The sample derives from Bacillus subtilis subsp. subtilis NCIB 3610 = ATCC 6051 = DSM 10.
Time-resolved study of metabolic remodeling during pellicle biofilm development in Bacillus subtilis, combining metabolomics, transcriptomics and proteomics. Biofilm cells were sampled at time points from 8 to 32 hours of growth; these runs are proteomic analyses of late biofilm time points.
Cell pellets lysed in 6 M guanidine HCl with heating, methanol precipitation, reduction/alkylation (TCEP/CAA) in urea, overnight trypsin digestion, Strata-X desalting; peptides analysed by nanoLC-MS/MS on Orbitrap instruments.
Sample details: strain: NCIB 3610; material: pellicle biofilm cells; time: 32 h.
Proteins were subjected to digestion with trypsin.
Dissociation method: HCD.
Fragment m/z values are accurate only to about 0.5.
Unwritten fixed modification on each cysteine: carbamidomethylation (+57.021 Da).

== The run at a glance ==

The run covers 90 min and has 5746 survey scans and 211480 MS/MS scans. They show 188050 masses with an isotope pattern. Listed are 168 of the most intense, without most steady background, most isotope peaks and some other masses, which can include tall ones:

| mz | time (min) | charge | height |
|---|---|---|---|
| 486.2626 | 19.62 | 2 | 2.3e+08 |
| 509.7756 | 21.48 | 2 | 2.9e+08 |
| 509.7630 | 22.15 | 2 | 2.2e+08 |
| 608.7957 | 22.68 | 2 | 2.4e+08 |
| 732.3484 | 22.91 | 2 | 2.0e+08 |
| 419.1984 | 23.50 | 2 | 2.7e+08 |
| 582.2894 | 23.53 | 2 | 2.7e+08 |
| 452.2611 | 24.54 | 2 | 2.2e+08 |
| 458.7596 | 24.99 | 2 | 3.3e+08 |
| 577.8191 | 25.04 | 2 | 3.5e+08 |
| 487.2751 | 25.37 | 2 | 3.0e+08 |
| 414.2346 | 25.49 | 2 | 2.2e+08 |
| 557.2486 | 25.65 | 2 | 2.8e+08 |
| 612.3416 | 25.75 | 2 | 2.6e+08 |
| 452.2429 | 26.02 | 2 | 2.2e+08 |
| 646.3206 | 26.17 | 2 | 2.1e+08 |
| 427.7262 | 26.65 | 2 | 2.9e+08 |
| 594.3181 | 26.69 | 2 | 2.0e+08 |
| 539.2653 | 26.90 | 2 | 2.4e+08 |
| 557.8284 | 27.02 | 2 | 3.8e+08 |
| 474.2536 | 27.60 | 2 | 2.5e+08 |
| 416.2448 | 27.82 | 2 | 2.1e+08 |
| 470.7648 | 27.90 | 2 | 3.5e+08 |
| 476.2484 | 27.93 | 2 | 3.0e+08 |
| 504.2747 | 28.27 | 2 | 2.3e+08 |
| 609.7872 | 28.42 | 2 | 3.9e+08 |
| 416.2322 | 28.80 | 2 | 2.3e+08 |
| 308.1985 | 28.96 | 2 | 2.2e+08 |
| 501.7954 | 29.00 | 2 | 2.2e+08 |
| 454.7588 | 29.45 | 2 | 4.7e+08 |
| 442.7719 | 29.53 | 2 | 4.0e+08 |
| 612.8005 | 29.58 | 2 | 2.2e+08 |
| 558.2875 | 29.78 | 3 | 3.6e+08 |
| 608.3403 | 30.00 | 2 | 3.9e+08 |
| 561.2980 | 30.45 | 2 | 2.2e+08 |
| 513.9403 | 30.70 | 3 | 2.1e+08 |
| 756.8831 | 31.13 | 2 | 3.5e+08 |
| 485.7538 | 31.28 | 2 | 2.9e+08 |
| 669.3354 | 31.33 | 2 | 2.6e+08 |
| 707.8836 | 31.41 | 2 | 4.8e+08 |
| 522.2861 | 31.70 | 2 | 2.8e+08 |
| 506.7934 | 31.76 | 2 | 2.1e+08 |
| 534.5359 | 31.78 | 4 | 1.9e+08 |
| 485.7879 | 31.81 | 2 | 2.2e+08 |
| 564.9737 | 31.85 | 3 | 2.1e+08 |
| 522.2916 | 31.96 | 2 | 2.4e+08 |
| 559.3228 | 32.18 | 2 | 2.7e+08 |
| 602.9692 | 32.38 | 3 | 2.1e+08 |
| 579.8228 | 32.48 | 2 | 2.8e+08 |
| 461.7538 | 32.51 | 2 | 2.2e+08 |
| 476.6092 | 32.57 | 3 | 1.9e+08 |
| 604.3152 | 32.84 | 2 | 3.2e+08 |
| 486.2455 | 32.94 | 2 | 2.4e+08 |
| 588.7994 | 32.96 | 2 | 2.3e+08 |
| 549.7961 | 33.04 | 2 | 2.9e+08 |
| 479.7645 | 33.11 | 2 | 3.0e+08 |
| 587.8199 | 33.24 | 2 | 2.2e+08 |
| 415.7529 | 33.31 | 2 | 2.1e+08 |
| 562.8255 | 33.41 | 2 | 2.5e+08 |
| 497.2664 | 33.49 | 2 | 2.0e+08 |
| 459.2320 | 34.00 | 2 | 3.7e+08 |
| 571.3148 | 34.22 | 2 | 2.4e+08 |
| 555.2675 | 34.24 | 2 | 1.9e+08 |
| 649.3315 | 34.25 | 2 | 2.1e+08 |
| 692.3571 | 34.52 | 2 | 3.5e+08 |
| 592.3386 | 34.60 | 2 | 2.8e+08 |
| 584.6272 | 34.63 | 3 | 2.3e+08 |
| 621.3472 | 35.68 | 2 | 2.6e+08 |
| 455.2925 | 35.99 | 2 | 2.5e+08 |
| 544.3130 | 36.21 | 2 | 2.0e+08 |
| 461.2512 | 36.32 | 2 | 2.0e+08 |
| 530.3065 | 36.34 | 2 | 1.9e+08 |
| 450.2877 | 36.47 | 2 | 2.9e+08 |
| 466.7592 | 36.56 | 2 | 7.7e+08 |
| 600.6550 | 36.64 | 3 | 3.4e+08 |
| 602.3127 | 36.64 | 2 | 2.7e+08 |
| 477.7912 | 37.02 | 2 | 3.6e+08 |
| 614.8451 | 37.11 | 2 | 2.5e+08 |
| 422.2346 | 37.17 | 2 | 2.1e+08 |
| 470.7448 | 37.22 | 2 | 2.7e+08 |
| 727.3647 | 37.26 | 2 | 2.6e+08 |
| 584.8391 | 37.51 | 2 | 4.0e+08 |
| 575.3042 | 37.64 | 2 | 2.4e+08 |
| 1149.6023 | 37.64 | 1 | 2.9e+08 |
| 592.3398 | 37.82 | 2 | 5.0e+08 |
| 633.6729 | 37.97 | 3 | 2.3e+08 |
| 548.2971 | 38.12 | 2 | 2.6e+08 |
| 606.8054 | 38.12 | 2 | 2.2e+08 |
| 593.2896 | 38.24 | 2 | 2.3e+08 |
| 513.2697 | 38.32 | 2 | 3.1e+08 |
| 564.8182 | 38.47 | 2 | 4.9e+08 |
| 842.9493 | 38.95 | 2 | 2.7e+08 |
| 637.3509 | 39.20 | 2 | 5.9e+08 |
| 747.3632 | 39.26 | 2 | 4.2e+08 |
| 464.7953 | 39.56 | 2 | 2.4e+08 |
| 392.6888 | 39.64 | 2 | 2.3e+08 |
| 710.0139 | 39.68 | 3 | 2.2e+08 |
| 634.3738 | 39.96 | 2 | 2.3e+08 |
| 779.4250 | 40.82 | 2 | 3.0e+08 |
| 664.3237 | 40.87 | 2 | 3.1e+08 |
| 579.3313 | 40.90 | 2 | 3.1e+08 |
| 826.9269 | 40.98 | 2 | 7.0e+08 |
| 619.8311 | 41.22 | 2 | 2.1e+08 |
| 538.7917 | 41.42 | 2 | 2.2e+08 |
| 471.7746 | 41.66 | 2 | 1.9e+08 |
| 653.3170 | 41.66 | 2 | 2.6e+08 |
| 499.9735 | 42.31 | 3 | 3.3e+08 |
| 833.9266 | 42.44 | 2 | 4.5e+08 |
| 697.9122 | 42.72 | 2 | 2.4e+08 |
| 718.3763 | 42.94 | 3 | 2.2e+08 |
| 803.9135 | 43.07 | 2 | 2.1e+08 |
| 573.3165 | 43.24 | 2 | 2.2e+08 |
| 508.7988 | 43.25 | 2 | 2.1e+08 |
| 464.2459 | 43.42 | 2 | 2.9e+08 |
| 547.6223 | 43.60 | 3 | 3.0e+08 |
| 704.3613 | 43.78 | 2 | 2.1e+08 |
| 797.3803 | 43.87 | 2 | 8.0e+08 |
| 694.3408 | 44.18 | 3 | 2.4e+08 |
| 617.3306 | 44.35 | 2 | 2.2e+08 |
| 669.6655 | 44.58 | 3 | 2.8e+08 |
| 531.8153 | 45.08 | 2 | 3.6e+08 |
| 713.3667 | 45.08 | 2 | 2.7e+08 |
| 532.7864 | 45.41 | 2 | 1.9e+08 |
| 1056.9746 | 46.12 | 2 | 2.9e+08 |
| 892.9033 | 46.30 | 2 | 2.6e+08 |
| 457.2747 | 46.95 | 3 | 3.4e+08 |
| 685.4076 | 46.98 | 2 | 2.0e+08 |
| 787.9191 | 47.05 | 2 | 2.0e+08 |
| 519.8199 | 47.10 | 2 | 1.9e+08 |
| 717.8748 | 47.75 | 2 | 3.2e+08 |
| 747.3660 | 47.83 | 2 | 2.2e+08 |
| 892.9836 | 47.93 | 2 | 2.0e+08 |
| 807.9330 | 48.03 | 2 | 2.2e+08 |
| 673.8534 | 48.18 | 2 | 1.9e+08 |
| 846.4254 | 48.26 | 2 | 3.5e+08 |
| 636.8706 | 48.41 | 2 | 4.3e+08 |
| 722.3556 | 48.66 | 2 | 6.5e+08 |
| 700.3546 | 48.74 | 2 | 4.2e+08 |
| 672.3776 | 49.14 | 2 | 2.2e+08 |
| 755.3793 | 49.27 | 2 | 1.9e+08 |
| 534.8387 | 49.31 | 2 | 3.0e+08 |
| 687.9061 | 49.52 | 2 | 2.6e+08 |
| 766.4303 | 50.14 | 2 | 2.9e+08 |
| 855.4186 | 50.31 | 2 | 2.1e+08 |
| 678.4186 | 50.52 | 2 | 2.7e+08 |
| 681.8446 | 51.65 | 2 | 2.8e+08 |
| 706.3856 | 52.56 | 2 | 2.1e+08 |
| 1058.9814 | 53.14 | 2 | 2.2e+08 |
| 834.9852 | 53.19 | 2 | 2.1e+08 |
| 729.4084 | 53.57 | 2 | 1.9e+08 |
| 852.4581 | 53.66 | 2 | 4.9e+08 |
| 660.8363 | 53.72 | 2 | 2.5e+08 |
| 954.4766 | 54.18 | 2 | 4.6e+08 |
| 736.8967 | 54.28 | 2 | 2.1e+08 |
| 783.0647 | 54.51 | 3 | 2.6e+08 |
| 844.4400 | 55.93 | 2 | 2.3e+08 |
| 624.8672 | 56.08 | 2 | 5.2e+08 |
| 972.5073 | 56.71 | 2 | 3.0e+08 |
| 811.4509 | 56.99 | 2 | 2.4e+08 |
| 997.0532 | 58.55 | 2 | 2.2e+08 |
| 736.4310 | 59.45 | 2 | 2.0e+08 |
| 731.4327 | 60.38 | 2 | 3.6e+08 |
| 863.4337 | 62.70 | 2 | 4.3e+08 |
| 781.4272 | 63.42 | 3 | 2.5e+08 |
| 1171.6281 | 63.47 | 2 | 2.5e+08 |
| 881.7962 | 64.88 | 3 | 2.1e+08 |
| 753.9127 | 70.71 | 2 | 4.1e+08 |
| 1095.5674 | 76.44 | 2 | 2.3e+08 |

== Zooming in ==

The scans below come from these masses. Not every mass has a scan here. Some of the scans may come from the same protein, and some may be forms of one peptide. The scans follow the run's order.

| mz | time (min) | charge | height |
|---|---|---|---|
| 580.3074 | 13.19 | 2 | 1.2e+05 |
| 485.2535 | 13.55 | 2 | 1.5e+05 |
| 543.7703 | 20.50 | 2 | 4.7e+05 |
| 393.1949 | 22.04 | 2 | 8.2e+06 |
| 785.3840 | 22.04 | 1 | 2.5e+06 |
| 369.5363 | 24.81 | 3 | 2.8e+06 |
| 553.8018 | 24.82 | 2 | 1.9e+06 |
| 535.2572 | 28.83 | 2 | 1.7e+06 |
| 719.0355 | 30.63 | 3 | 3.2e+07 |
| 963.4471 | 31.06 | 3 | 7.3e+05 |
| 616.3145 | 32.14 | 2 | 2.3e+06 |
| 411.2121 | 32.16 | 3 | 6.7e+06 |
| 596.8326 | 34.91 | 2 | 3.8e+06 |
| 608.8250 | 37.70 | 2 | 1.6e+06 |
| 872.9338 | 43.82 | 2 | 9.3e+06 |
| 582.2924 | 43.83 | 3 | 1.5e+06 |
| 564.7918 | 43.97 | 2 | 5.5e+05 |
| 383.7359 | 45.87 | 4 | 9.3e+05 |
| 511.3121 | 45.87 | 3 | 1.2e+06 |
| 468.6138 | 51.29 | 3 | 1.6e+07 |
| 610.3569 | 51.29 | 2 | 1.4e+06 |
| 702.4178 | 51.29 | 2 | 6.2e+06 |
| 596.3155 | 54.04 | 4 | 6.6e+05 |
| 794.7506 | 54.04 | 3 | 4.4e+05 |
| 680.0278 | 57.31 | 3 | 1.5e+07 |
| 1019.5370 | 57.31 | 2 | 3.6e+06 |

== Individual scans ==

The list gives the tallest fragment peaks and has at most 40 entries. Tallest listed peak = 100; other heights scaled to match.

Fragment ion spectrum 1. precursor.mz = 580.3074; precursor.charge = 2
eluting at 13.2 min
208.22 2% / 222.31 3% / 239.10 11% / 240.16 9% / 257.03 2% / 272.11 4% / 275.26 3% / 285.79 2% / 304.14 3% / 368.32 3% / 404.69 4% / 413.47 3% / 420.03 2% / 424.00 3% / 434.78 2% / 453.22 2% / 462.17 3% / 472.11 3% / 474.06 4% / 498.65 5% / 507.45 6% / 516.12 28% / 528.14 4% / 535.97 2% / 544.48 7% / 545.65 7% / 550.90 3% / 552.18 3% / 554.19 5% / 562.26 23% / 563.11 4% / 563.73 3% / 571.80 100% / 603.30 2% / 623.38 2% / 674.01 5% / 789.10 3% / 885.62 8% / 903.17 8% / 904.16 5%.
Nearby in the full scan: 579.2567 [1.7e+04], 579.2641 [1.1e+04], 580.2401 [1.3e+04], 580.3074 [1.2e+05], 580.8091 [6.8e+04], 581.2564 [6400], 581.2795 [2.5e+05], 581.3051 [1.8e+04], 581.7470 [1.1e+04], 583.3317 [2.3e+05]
Matched peaks:
239.10,b2-H2O+
474.06,y4+
516.12,y9++
789.10,y7+
903.17,y8+
904.16,y8+ 13C
Candidate peptides:
  QKNDAEAQKK: 99%

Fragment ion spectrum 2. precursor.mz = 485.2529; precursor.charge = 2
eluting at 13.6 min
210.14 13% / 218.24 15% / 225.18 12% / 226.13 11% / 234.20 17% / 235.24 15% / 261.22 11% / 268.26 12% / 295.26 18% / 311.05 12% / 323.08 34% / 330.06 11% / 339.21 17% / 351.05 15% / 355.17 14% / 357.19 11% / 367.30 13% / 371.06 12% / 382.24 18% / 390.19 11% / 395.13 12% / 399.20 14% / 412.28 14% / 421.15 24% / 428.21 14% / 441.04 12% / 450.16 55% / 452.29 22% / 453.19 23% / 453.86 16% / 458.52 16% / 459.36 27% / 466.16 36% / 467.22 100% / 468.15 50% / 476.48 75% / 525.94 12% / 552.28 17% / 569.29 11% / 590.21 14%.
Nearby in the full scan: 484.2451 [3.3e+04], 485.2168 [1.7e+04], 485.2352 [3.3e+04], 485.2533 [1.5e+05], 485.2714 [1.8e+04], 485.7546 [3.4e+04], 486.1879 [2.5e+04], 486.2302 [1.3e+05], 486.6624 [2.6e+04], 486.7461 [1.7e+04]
Matched peaks: nothing assigned
Candidate peptides: unknown

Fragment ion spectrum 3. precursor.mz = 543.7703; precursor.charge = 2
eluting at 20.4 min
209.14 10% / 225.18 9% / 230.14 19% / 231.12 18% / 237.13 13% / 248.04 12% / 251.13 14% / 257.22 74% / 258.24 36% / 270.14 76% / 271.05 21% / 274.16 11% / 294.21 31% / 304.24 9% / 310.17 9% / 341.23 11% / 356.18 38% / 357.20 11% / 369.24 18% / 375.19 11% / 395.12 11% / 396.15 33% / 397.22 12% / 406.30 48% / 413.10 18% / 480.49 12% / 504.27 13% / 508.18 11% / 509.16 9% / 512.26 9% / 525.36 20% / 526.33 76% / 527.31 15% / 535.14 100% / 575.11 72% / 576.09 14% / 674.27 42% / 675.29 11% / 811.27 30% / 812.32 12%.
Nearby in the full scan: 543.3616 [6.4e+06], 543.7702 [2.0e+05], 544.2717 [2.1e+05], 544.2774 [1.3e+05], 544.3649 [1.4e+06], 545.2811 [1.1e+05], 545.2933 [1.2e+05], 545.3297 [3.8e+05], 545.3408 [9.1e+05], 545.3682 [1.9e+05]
Matched peaks:
248.04,a2+
304.24,y2+
375.19,y3+
395.12,b3-H2O+
396.15,b3-NH3+
397.22,b3-NH3+ 13C
406.30,y7++
413.10,b3+
504.27,y4+
512.26,b4+
575.11,y5+
576.09,y5+ 13C
674.27,y6+
675.29,y6+ 13C
811.27,y7+
812.32,y7+ 13C
Candidate peptides:
  QFHVAEAER: 99%

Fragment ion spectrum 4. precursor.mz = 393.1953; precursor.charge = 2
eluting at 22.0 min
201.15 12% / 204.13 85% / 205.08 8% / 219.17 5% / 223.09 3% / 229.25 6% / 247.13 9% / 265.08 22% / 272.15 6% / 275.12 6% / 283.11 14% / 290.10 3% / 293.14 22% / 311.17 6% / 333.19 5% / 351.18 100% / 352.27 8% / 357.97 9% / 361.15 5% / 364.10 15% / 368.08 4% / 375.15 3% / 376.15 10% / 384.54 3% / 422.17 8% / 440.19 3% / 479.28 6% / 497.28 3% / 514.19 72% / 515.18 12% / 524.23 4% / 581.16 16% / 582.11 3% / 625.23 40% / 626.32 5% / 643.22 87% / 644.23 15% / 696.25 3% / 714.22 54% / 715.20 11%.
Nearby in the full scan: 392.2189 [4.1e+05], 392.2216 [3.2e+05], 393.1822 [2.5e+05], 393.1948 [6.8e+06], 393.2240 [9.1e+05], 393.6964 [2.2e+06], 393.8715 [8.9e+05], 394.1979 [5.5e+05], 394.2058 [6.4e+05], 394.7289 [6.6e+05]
Matched peaks:
204.13,y2+
272.15,b3+
333.19,y3-H2O+
351.18,y3+
352.27,y3+ 13C
357.97,y6++
497.28,y4-NH3+
514.19,y4+
515.18,y4+ 13C
643.22,y5+
644.23,y5+ 13C
696.25,y6-H2O+
714.22,y6+
715.20,y6+ 13C
Candidate peptides:
  AAEYFGK: 99%

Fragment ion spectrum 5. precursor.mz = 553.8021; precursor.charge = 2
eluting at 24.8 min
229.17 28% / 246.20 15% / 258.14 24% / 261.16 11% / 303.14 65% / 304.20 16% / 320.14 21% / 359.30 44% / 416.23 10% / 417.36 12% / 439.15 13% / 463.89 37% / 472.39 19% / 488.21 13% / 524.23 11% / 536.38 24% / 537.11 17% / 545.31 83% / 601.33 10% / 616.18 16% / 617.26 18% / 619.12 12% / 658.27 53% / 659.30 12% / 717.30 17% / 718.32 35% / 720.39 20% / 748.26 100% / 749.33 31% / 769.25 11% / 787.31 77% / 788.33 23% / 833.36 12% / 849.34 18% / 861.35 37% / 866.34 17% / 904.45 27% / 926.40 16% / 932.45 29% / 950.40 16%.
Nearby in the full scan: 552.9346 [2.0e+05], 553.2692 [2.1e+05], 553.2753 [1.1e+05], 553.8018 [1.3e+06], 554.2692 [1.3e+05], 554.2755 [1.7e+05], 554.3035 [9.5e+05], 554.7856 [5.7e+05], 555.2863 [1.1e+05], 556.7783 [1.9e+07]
Matched peaks:
246.20,y2+
303.14,b2-NH3+
320.14,b2+
359.30,y3+
472.39,y8++
488.21,y4+
601.33,y5+
619.12,b5+
658.27,y6+
659.30,y6+ 13C
748.26,b6+
749.33,b6+ 13C
787.31,y7+
788.33,y7+ 13C
833.36,a7+
861.35,b7+
926.40,y8-NH3+
932.45,b8+
Candidate peptides:
  YREGLEIAR: 99%

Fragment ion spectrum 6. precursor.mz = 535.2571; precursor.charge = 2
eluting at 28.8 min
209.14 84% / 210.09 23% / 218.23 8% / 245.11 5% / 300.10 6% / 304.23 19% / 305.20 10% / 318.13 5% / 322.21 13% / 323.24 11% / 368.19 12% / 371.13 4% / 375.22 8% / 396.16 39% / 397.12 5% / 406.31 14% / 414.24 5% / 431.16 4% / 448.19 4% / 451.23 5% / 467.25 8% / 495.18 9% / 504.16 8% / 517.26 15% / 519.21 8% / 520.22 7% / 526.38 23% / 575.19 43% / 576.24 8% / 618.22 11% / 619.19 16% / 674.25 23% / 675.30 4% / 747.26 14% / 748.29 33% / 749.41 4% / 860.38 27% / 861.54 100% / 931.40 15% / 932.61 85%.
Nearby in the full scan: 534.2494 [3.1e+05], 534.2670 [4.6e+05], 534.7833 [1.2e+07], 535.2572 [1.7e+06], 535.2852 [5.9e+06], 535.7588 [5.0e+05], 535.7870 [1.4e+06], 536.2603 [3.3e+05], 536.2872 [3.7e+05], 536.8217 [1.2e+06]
Relative to scan 3, this peptide measures about 17.03 Da lighter. Shared peaks include that scan's y2+, y3+, y4+, y5+, y6+ and y7++. Shifted by that mass: scan 3's b3+ to 396.16, b4+ to 495.18.
Matched peaks:
304.23,y2+
368.19,a3+
375.22,y3+
396.16,b3+
397.12,b3+ 13C
406.31,y7++
448.19,b8++
495.18,b4+
504.16,y4+
526.38,prec-H2O++
575.19,y5+
576.24,y5+ 13C
674.25,y6+
675.30,y6+ 13C
748.29,b7-H2O+
Candidate peptides:
  [Gln->pyro-Glu]-QFHVAEAER: 99%

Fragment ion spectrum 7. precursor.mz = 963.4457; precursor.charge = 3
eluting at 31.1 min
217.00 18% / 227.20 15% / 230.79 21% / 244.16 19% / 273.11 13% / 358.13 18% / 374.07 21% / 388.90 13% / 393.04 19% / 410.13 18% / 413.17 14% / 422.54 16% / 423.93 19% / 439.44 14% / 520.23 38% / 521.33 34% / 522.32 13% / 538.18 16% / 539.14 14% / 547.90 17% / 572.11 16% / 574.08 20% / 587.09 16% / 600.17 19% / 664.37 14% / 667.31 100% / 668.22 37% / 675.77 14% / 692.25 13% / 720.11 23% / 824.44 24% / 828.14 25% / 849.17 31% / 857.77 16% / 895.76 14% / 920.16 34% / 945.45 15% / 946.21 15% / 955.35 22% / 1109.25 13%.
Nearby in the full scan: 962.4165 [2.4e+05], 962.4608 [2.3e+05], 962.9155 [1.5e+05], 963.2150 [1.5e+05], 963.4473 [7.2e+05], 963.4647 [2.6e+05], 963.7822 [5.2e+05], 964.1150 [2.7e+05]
Matched peaks: nothing assigned
Candidate peptides: unidentified

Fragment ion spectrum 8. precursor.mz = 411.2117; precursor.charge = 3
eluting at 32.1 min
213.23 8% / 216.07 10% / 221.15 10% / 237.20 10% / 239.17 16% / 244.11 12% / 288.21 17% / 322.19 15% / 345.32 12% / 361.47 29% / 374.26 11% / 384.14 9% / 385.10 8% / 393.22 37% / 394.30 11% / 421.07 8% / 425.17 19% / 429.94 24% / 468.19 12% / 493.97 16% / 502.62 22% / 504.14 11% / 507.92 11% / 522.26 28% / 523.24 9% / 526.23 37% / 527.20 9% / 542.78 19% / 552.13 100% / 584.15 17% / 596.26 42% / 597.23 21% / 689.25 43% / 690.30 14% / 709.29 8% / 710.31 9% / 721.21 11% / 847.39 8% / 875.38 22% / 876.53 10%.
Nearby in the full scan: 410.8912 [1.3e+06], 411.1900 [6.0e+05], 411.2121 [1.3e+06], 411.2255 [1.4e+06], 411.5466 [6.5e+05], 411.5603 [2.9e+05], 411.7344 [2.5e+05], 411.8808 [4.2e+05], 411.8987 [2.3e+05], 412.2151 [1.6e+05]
Matched peaks:
213.23,y3++
288.21,y2+
345.32,y5++
425.17,y3+
502.62,y7++
526.23,y4+
527.20,y4+ 13C
689.25,y5+
690.30,y5+ 13C
875.38,y6+
876.53,y6+ 13C
Candidate peptides:
  INEWYTHIR: 98%

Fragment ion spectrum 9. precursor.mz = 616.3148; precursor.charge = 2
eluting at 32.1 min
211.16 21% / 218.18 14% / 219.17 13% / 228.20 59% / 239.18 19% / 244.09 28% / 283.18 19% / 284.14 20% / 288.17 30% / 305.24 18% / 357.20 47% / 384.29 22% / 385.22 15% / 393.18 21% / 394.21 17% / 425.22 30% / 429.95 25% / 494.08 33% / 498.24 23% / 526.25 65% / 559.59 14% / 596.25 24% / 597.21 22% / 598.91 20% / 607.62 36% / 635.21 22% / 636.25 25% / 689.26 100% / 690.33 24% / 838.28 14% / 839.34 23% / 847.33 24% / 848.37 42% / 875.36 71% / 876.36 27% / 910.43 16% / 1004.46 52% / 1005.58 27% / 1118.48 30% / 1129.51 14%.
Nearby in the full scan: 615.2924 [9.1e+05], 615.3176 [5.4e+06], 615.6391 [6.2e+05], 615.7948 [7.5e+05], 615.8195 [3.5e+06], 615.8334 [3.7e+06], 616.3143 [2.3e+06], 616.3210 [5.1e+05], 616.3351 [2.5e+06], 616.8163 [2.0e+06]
The same neutral mass as scan 8, in a different charge state and at about the same time. The peaks in common include that scan's y2+, y3+, y4+, y5+ and y6+.
Matched peaks:
211.16,b2-NH3+
228.20,b2+
288.17,y2+
357.20,b3+
425.22,y3+
526.25,y4+
607.62,prec-H2O++
689.26,y5+
690.33,y5+ 13C
875.36,y6+
876.36,y6+ 13C
1004.46,y7+
1005.58,y7+ 13C
1118.48,y8+
Candidate peptides:
  INEWYTHIR: 99%

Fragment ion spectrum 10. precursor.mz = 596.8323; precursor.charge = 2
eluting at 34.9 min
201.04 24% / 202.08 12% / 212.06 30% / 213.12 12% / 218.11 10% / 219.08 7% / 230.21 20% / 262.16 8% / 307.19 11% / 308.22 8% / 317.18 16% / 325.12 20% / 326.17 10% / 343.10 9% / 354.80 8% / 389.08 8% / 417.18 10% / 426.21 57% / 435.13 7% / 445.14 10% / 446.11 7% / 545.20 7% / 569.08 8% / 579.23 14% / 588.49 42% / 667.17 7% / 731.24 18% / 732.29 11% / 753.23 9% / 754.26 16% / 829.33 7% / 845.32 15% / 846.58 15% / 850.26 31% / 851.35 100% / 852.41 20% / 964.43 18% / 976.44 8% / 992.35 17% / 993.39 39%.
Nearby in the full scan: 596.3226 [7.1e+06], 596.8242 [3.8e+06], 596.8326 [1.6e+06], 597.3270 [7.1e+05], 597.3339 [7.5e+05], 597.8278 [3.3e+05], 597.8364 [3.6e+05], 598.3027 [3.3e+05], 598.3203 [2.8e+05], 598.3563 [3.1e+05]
Matched peaks:
212.06,b2-H2O+
230.21,b2+
317.18,y3+
325.12,b3-H2O+
343.10,b3+
426.21,y8++
579.23,y5+
753.23,y7+
850.26,y8+
Candidate peptides:
  QTIPSSYVGLK: 99%

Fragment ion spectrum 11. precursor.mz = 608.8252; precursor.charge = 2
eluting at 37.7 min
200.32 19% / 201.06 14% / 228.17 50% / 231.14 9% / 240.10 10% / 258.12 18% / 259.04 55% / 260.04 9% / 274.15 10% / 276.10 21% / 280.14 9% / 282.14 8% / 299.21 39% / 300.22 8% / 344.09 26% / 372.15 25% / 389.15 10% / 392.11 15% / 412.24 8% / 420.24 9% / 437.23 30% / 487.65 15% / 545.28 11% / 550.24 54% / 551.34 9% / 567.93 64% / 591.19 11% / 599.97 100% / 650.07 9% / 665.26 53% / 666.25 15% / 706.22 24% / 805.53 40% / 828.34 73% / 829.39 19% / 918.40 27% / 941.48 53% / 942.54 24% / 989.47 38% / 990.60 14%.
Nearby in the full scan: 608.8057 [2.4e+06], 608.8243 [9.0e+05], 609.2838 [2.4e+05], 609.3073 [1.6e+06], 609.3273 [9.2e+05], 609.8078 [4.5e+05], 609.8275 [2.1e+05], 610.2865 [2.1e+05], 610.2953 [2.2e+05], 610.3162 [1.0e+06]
Matched peaks:
228.17,b2+
258.12,y2-H2O+
259.04,y2-NH3+
276.10,y2+
282.14,b3-NH3+
299.21,b3+
372.15,y3-NH3+
389.15,y3+
412.24,b4+
599.97,prec-H2O++
706.22,y6+
805.53,y7+
828.34,b8+
829.39,b8+ 13C
918.40,y8+
941.48,b9+
942.54,b9+ 13C
989.47,y9+
990.60,y9+ 13C
Candidate peptides:
  NLALVSDDIEK: 99%

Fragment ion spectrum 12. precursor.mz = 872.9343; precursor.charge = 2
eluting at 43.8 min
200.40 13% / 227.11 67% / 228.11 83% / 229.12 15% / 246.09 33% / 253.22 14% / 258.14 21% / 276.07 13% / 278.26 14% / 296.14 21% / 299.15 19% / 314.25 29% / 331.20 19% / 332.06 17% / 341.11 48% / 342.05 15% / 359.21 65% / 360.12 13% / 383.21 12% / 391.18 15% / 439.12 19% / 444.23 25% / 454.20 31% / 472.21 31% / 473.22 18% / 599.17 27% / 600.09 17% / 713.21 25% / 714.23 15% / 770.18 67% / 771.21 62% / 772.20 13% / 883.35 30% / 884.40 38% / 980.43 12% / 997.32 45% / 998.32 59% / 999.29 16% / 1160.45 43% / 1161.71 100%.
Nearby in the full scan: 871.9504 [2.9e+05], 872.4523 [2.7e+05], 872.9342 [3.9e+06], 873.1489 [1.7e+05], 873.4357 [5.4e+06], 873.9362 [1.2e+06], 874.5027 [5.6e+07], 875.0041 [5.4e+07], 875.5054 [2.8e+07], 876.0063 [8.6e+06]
Matched peaks:
227.11,b2+
258.14,y2-H2O+
276.07,y2+
296.14,b3-H2O+
314.25,b3+
383.21,b4-H2O+
439.12,y3+
444.23,a5+
454.20,b5-H2O+
472.21,b5+
599.17,y4+
713.21,y5+
714.23,y5+ 13C
770.18,y6+
883.35,y7+
980.43,y8-NH3+
997.32,y8+
1160.45,y9+
Candidate peptides:
  LISSALYNLGNCYEK: 99%

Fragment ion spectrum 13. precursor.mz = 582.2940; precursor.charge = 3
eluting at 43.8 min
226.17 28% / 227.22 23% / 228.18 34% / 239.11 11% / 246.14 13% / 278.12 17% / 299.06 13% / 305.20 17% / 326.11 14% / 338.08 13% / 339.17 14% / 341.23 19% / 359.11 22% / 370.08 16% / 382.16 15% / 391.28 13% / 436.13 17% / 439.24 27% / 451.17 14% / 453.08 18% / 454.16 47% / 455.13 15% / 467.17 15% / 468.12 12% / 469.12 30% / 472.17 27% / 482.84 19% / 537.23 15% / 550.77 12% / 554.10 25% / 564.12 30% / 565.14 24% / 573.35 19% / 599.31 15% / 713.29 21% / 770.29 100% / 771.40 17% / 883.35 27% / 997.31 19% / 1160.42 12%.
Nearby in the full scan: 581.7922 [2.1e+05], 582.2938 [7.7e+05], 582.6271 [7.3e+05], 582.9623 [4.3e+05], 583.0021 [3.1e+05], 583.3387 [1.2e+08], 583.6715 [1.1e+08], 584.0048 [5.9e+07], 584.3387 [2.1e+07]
The same neutral mass as scan 12, at another charge and at about the same time. Shared peaks include scan 12's b5+, y3+, y4+, y5+, y6+, y7+, y8+ and y9+.
Matched peaks:
439.24,y3+
454.16,b5-H2O+
455.13,b5-H2O+ 13C
472.17,b5+
599.31,y4+
713.29,y5+
770.29,y6+
771.40,y6+ 13C
883.35,y7+
997.31,y8+
1160.42,y9+
Candidate peptides:
  LISSALYNLGNCYEK: 99%

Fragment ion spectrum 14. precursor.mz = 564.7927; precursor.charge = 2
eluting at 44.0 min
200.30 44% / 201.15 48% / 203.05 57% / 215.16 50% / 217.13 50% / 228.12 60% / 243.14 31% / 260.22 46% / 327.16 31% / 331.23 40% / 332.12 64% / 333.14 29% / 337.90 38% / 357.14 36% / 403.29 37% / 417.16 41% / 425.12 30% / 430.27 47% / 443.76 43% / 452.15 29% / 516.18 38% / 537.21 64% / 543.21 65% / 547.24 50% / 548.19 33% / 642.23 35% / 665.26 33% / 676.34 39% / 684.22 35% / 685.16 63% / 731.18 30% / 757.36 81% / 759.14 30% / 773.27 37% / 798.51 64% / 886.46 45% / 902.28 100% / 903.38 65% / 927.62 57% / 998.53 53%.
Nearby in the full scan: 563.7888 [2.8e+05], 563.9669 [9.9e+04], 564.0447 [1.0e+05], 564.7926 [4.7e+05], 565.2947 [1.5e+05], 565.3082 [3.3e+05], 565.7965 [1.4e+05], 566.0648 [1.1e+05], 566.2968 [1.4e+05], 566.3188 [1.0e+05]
Matched peaks:
203.05,b2+
260.22,y2+
332.12,b3+
537.21,y4+
684.22,y5+
Candidate peptides:
  MAEIFYNLK: 90%

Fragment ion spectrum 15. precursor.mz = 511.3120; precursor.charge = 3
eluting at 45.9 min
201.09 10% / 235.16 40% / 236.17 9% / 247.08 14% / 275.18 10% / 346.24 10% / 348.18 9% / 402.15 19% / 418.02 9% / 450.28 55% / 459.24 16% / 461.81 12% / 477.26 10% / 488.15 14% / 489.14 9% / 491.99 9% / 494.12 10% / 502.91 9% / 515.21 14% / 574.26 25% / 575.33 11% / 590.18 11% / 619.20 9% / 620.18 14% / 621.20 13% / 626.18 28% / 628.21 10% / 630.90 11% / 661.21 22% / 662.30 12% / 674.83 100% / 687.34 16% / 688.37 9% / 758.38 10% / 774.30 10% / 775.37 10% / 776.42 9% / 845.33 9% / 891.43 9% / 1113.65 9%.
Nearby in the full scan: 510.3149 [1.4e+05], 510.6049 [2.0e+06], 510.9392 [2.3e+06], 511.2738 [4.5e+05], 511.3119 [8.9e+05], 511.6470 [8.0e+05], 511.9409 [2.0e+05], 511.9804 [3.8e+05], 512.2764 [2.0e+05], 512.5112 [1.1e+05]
Matched peaks:
275.18,y2+
346.24,y3+
450.28,y12+++
459.24,y4+
574.26,y5+
575.33,y5+ 13C
626.18,y11++
661.21,b6+
662.30,b6+ 13C
674.83,y12++
687.34,y6+
688.37,y6+ 13C
758.38,y7+
774.30,b7+
845.33,b8+
1113.65,y10+
Candidate peptides:
  ALPHLELALDLAKK: 99%

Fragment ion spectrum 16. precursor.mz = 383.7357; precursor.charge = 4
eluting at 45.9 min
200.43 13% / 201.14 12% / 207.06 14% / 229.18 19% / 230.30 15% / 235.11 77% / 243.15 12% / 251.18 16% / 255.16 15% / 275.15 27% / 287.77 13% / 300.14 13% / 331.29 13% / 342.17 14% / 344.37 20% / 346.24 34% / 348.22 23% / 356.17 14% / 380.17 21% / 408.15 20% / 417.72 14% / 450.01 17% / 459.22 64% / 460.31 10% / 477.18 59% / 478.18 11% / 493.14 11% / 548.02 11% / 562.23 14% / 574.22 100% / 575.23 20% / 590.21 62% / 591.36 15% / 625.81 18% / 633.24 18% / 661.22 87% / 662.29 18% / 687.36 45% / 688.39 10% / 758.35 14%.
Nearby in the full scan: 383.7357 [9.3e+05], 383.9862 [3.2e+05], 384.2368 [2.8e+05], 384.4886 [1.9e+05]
The same neutral mass as scan 15, at another charge and at about the same time. The peaks in common include that scan's b6+, y2+, y3+, y4+, y5+, y6+, y7+ and y11++.
Matched peaks:
275.15,y2+
287.77,y5++
331.29,b6++
344.37,y6++
346.24,y3+
380.17,y7++
459.22,y4+
460.31,y4+ 13C
574.22,y5+
575.23,y5+ 13C
625.81,y11++
661.22,b6+
662.29,b6+ 13C
687.36,y6+
688.39,y6+ 13C
758.35,y7+
Candidate peptides:
  ALPHLELALDLAKK: 99%

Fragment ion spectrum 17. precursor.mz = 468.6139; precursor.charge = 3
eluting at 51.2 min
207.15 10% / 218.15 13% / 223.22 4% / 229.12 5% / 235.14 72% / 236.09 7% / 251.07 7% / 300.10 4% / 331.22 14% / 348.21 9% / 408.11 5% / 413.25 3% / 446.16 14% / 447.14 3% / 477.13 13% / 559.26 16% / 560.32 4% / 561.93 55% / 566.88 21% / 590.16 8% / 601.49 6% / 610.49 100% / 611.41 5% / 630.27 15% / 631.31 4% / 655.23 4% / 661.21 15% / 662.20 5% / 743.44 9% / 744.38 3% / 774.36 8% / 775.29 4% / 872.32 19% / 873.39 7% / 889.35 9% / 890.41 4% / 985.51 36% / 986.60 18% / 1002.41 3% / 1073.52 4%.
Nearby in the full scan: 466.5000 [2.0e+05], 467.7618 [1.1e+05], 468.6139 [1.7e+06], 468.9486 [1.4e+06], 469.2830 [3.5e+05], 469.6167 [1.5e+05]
Compared with scan 16, the neutral mass is about 128.09 Da lighter. Recurring here: scan 16's b6+. Shifted by that mass, divided by the ion's charge: scan 16's y3+ to 218.15 (y2+ here), y5+ to 446.16 (y4+ here), y6+ to 559.26 (y5+ here), y7+ to 630.27 (y6+ here), y11++ to 561.93 (y10++ here).
Matched peaks:
218.15,y2+
331.22,y3+ or b6++
446.16,y4+
447.14,y4+ 13C
559.26,y5+
560.32,y5+ 13C
561.93,y10++
610.49,y11++
630.27,y6+
631.31,y6+ 13C
661.21,b6+
662.20,b6+ 13C
743.44,y7+
744.38,y7+ 13C
774.36,b7+
775.29,b7+ 13C
872.32,y8+
873.39,y8+ 13C
985.51,y9+
986.60,y9+ 13C
1073.52,b10+
Candidate peptides:
  ALPHLELALDLAK: 99%

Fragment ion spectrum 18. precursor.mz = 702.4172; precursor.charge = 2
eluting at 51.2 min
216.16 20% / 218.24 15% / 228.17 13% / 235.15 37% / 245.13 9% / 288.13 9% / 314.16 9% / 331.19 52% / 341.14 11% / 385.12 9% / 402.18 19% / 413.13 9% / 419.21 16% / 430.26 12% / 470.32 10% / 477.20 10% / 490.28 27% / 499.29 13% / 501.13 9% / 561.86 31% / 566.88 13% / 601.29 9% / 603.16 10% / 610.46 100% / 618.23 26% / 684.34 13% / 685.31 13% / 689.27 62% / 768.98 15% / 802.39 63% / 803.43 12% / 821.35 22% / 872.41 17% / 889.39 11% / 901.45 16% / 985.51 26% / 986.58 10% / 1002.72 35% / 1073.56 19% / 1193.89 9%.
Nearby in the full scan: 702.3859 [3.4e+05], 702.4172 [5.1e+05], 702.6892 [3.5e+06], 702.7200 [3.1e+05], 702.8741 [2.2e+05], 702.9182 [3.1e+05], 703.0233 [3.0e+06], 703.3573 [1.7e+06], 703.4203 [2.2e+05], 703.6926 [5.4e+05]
Same neutral mass as scan 17, in a different charge state and at about the same time. The peaks in common include that scan's b10+, y2+, y8+, y9+, y10++ and y11++.
Matched peaks:
218.24,y2+
314.16,y3-NH3+
331.19,y3+
402.18,b4-NH3+
419.21,b4+
561.86,y10++
610.46,y11++
872.41,y8+
985.51,y9+
986.58,y9+ 13C
1073.56,b10+
Candidate peptides:
  ALPHLELALDLAK: 99%

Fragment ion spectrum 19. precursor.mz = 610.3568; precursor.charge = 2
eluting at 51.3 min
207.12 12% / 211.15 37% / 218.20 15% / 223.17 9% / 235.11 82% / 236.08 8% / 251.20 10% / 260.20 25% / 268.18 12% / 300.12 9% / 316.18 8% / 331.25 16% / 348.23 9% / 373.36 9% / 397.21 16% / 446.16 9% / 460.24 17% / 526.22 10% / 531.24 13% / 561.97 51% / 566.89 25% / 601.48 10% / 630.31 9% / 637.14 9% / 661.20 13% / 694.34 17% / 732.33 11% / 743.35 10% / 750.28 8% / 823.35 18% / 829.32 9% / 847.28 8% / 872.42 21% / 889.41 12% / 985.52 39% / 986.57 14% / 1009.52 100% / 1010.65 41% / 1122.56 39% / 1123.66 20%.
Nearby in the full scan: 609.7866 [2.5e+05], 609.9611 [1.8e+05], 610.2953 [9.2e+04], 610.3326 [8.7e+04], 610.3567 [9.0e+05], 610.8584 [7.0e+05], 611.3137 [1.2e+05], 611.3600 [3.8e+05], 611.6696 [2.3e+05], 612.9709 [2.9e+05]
Relative to scan 18, this peptide measures about 184.12 Da lighter. The two peak together, so the shorter may have broken off the longer in the ion source. The peaks in common include that scan's y2+, y3+, y8+, y9+ and y10++. Shifted by that mass: scan 18's b4+ to 235.11 (b2+ here), b10+ to 889.41 (b8+ here).
Matched peaks:
207.12,a2+
218.20,y2+
235.11,b2+
316.18,y6++
331.25,y3+
348.23,b3+
446.16,y4+
561.97,y10++
601.48,prec-H2O++
630.31,y6+
661.20,b6+
743.35,y7+
872.42,y8+
889.41,b8+
985.52,y9+
986.57,y9+ 13C
1122.56,y10+
1123.66,y10+ 13C
Candidate peptides:
  PHLELALDLAK: 99%

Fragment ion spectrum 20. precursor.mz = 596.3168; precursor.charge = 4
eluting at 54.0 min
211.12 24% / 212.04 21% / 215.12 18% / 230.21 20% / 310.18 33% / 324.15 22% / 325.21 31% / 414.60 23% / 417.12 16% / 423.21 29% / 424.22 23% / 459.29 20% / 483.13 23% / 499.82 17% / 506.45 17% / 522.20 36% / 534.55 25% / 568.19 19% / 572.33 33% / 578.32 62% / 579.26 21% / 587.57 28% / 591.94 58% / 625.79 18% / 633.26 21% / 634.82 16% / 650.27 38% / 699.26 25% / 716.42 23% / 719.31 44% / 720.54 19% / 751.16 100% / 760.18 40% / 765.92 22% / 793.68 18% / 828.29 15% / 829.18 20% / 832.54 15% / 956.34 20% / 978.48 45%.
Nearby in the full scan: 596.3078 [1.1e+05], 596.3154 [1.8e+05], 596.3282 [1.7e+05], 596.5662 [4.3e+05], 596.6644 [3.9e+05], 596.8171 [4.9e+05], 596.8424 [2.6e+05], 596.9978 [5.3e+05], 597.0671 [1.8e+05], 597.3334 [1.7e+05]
Matched peaks:
310.18,y2+
423.21,y3+
522.20,y4+
578.32,b10++
591.94,prec-H2O++++
625.79,b11-H2O++
633.26,y5-NH3+
634.82,b11++
650.27,y5+
716.42,b12++
751.16,y6+
760.18,b13++
765.92,y19+++ or y13-H2O++
Candidate peptides:
  SEKFDNLPHSIYSLTQVLYK: 99%

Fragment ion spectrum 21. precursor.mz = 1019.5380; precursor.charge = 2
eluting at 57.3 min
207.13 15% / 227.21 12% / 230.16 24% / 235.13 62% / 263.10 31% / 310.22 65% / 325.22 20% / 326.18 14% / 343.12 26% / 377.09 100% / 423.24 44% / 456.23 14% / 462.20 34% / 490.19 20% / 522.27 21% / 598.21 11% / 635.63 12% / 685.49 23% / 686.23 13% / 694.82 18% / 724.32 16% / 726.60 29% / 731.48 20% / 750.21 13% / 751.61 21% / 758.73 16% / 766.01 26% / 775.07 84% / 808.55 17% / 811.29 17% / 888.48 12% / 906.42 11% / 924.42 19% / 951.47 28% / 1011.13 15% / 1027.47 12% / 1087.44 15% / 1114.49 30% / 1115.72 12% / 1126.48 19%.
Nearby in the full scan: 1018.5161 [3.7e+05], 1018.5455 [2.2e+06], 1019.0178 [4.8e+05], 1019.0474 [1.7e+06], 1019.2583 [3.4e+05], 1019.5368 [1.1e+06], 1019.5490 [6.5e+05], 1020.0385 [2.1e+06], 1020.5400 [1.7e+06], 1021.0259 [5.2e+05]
Compared with scan 20, this peptide measures about 344.18 Da lighter. Recurring here: scan 20's y2+, y3+ and y4+.
Matched peaks:
235.13,a2+
263.10,b2+
310.22,y2+
377.09,b3+
423.24,y3+
462.20,a4+
490.19,b4+
522.27,y4+
694.82,b12++
724.32,b6+
726.60,y12++
766.01,y13-H2O++
775.07,y13++
808.55,b14++
811.29,b7+
888.48,y15++
906.42,b8-H2O+
924.42,b8+
951.47,y8+
1087.44,b9+
1114.49,y9+
Candidate peptides:
  FDNLPHSIYSLTQVLYK: 99%

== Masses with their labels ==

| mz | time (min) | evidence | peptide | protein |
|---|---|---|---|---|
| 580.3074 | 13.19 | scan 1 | QKNDAEAQKK | rapA |
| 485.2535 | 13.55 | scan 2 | no label | - |
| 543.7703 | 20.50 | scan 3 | QFHVAEAER | rapA |
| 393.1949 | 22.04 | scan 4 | AAEYFGK | rapA |
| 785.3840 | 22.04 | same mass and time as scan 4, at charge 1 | AAEYFGK | rapA |
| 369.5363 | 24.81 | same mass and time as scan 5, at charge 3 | YREGLEIAR | rapA |
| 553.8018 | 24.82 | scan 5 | YREGLEIAR | rapA |
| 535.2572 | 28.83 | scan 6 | [Gln->pyro-Glu]-QFHVAEAER | rapA |
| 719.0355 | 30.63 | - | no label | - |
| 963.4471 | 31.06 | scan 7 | no label | - |
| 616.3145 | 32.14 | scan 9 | INEWYTHIR | rapA |
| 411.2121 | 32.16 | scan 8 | INEWYTHIR | rapA |
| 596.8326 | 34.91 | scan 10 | QTIPSSYVGLK | rapA |
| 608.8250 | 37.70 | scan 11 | NLALVSDDIEK | rapA |
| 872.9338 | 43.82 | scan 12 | LISSALYNLGNCYEK | rapA |
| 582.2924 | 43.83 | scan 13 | LISSALYNLGNCYEK | rapA |
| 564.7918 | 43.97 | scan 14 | MAEIFYNLK | rapA |
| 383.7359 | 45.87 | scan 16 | ALPHLELALDLAKK | rapA |
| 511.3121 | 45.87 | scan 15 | ALPHLELALDLAKK | rapA |
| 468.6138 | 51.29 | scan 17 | ALPHLELALDLAK | rapA |
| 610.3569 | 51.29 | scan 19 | PHLELALDLAK | rapA |
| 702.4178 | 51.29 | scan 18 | ALPHLELALDLAK | rapA |
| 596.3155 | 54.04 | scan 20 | SEKFDNLPHSIYSLTQVLYK | rapA |
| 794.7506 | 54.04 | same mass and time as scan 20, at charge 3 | SEKFDNLPHSIYSLTQVLYK | rapA |
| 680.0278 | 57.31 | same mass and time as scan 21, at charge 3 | FDNLPHSIYSLTQVLYK | rapA |
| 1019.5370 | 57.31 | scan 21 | FDNLPHSIYSLTQVLYK | rapA |

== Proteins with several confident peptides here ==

- Scans 1, 3, 4, 5, 6, 8, 9, 10, 11, 12, 13, 14, 15, 16, 17, 18, 19, 20 and 21: 14 peptides of Response regulator aspartate phosphatase A (rapA, Q00828). These scans cover residues 5-33, 130-140, 147-155, 201-214, 220-234, 241-247 and 254-292 of its 378 residues.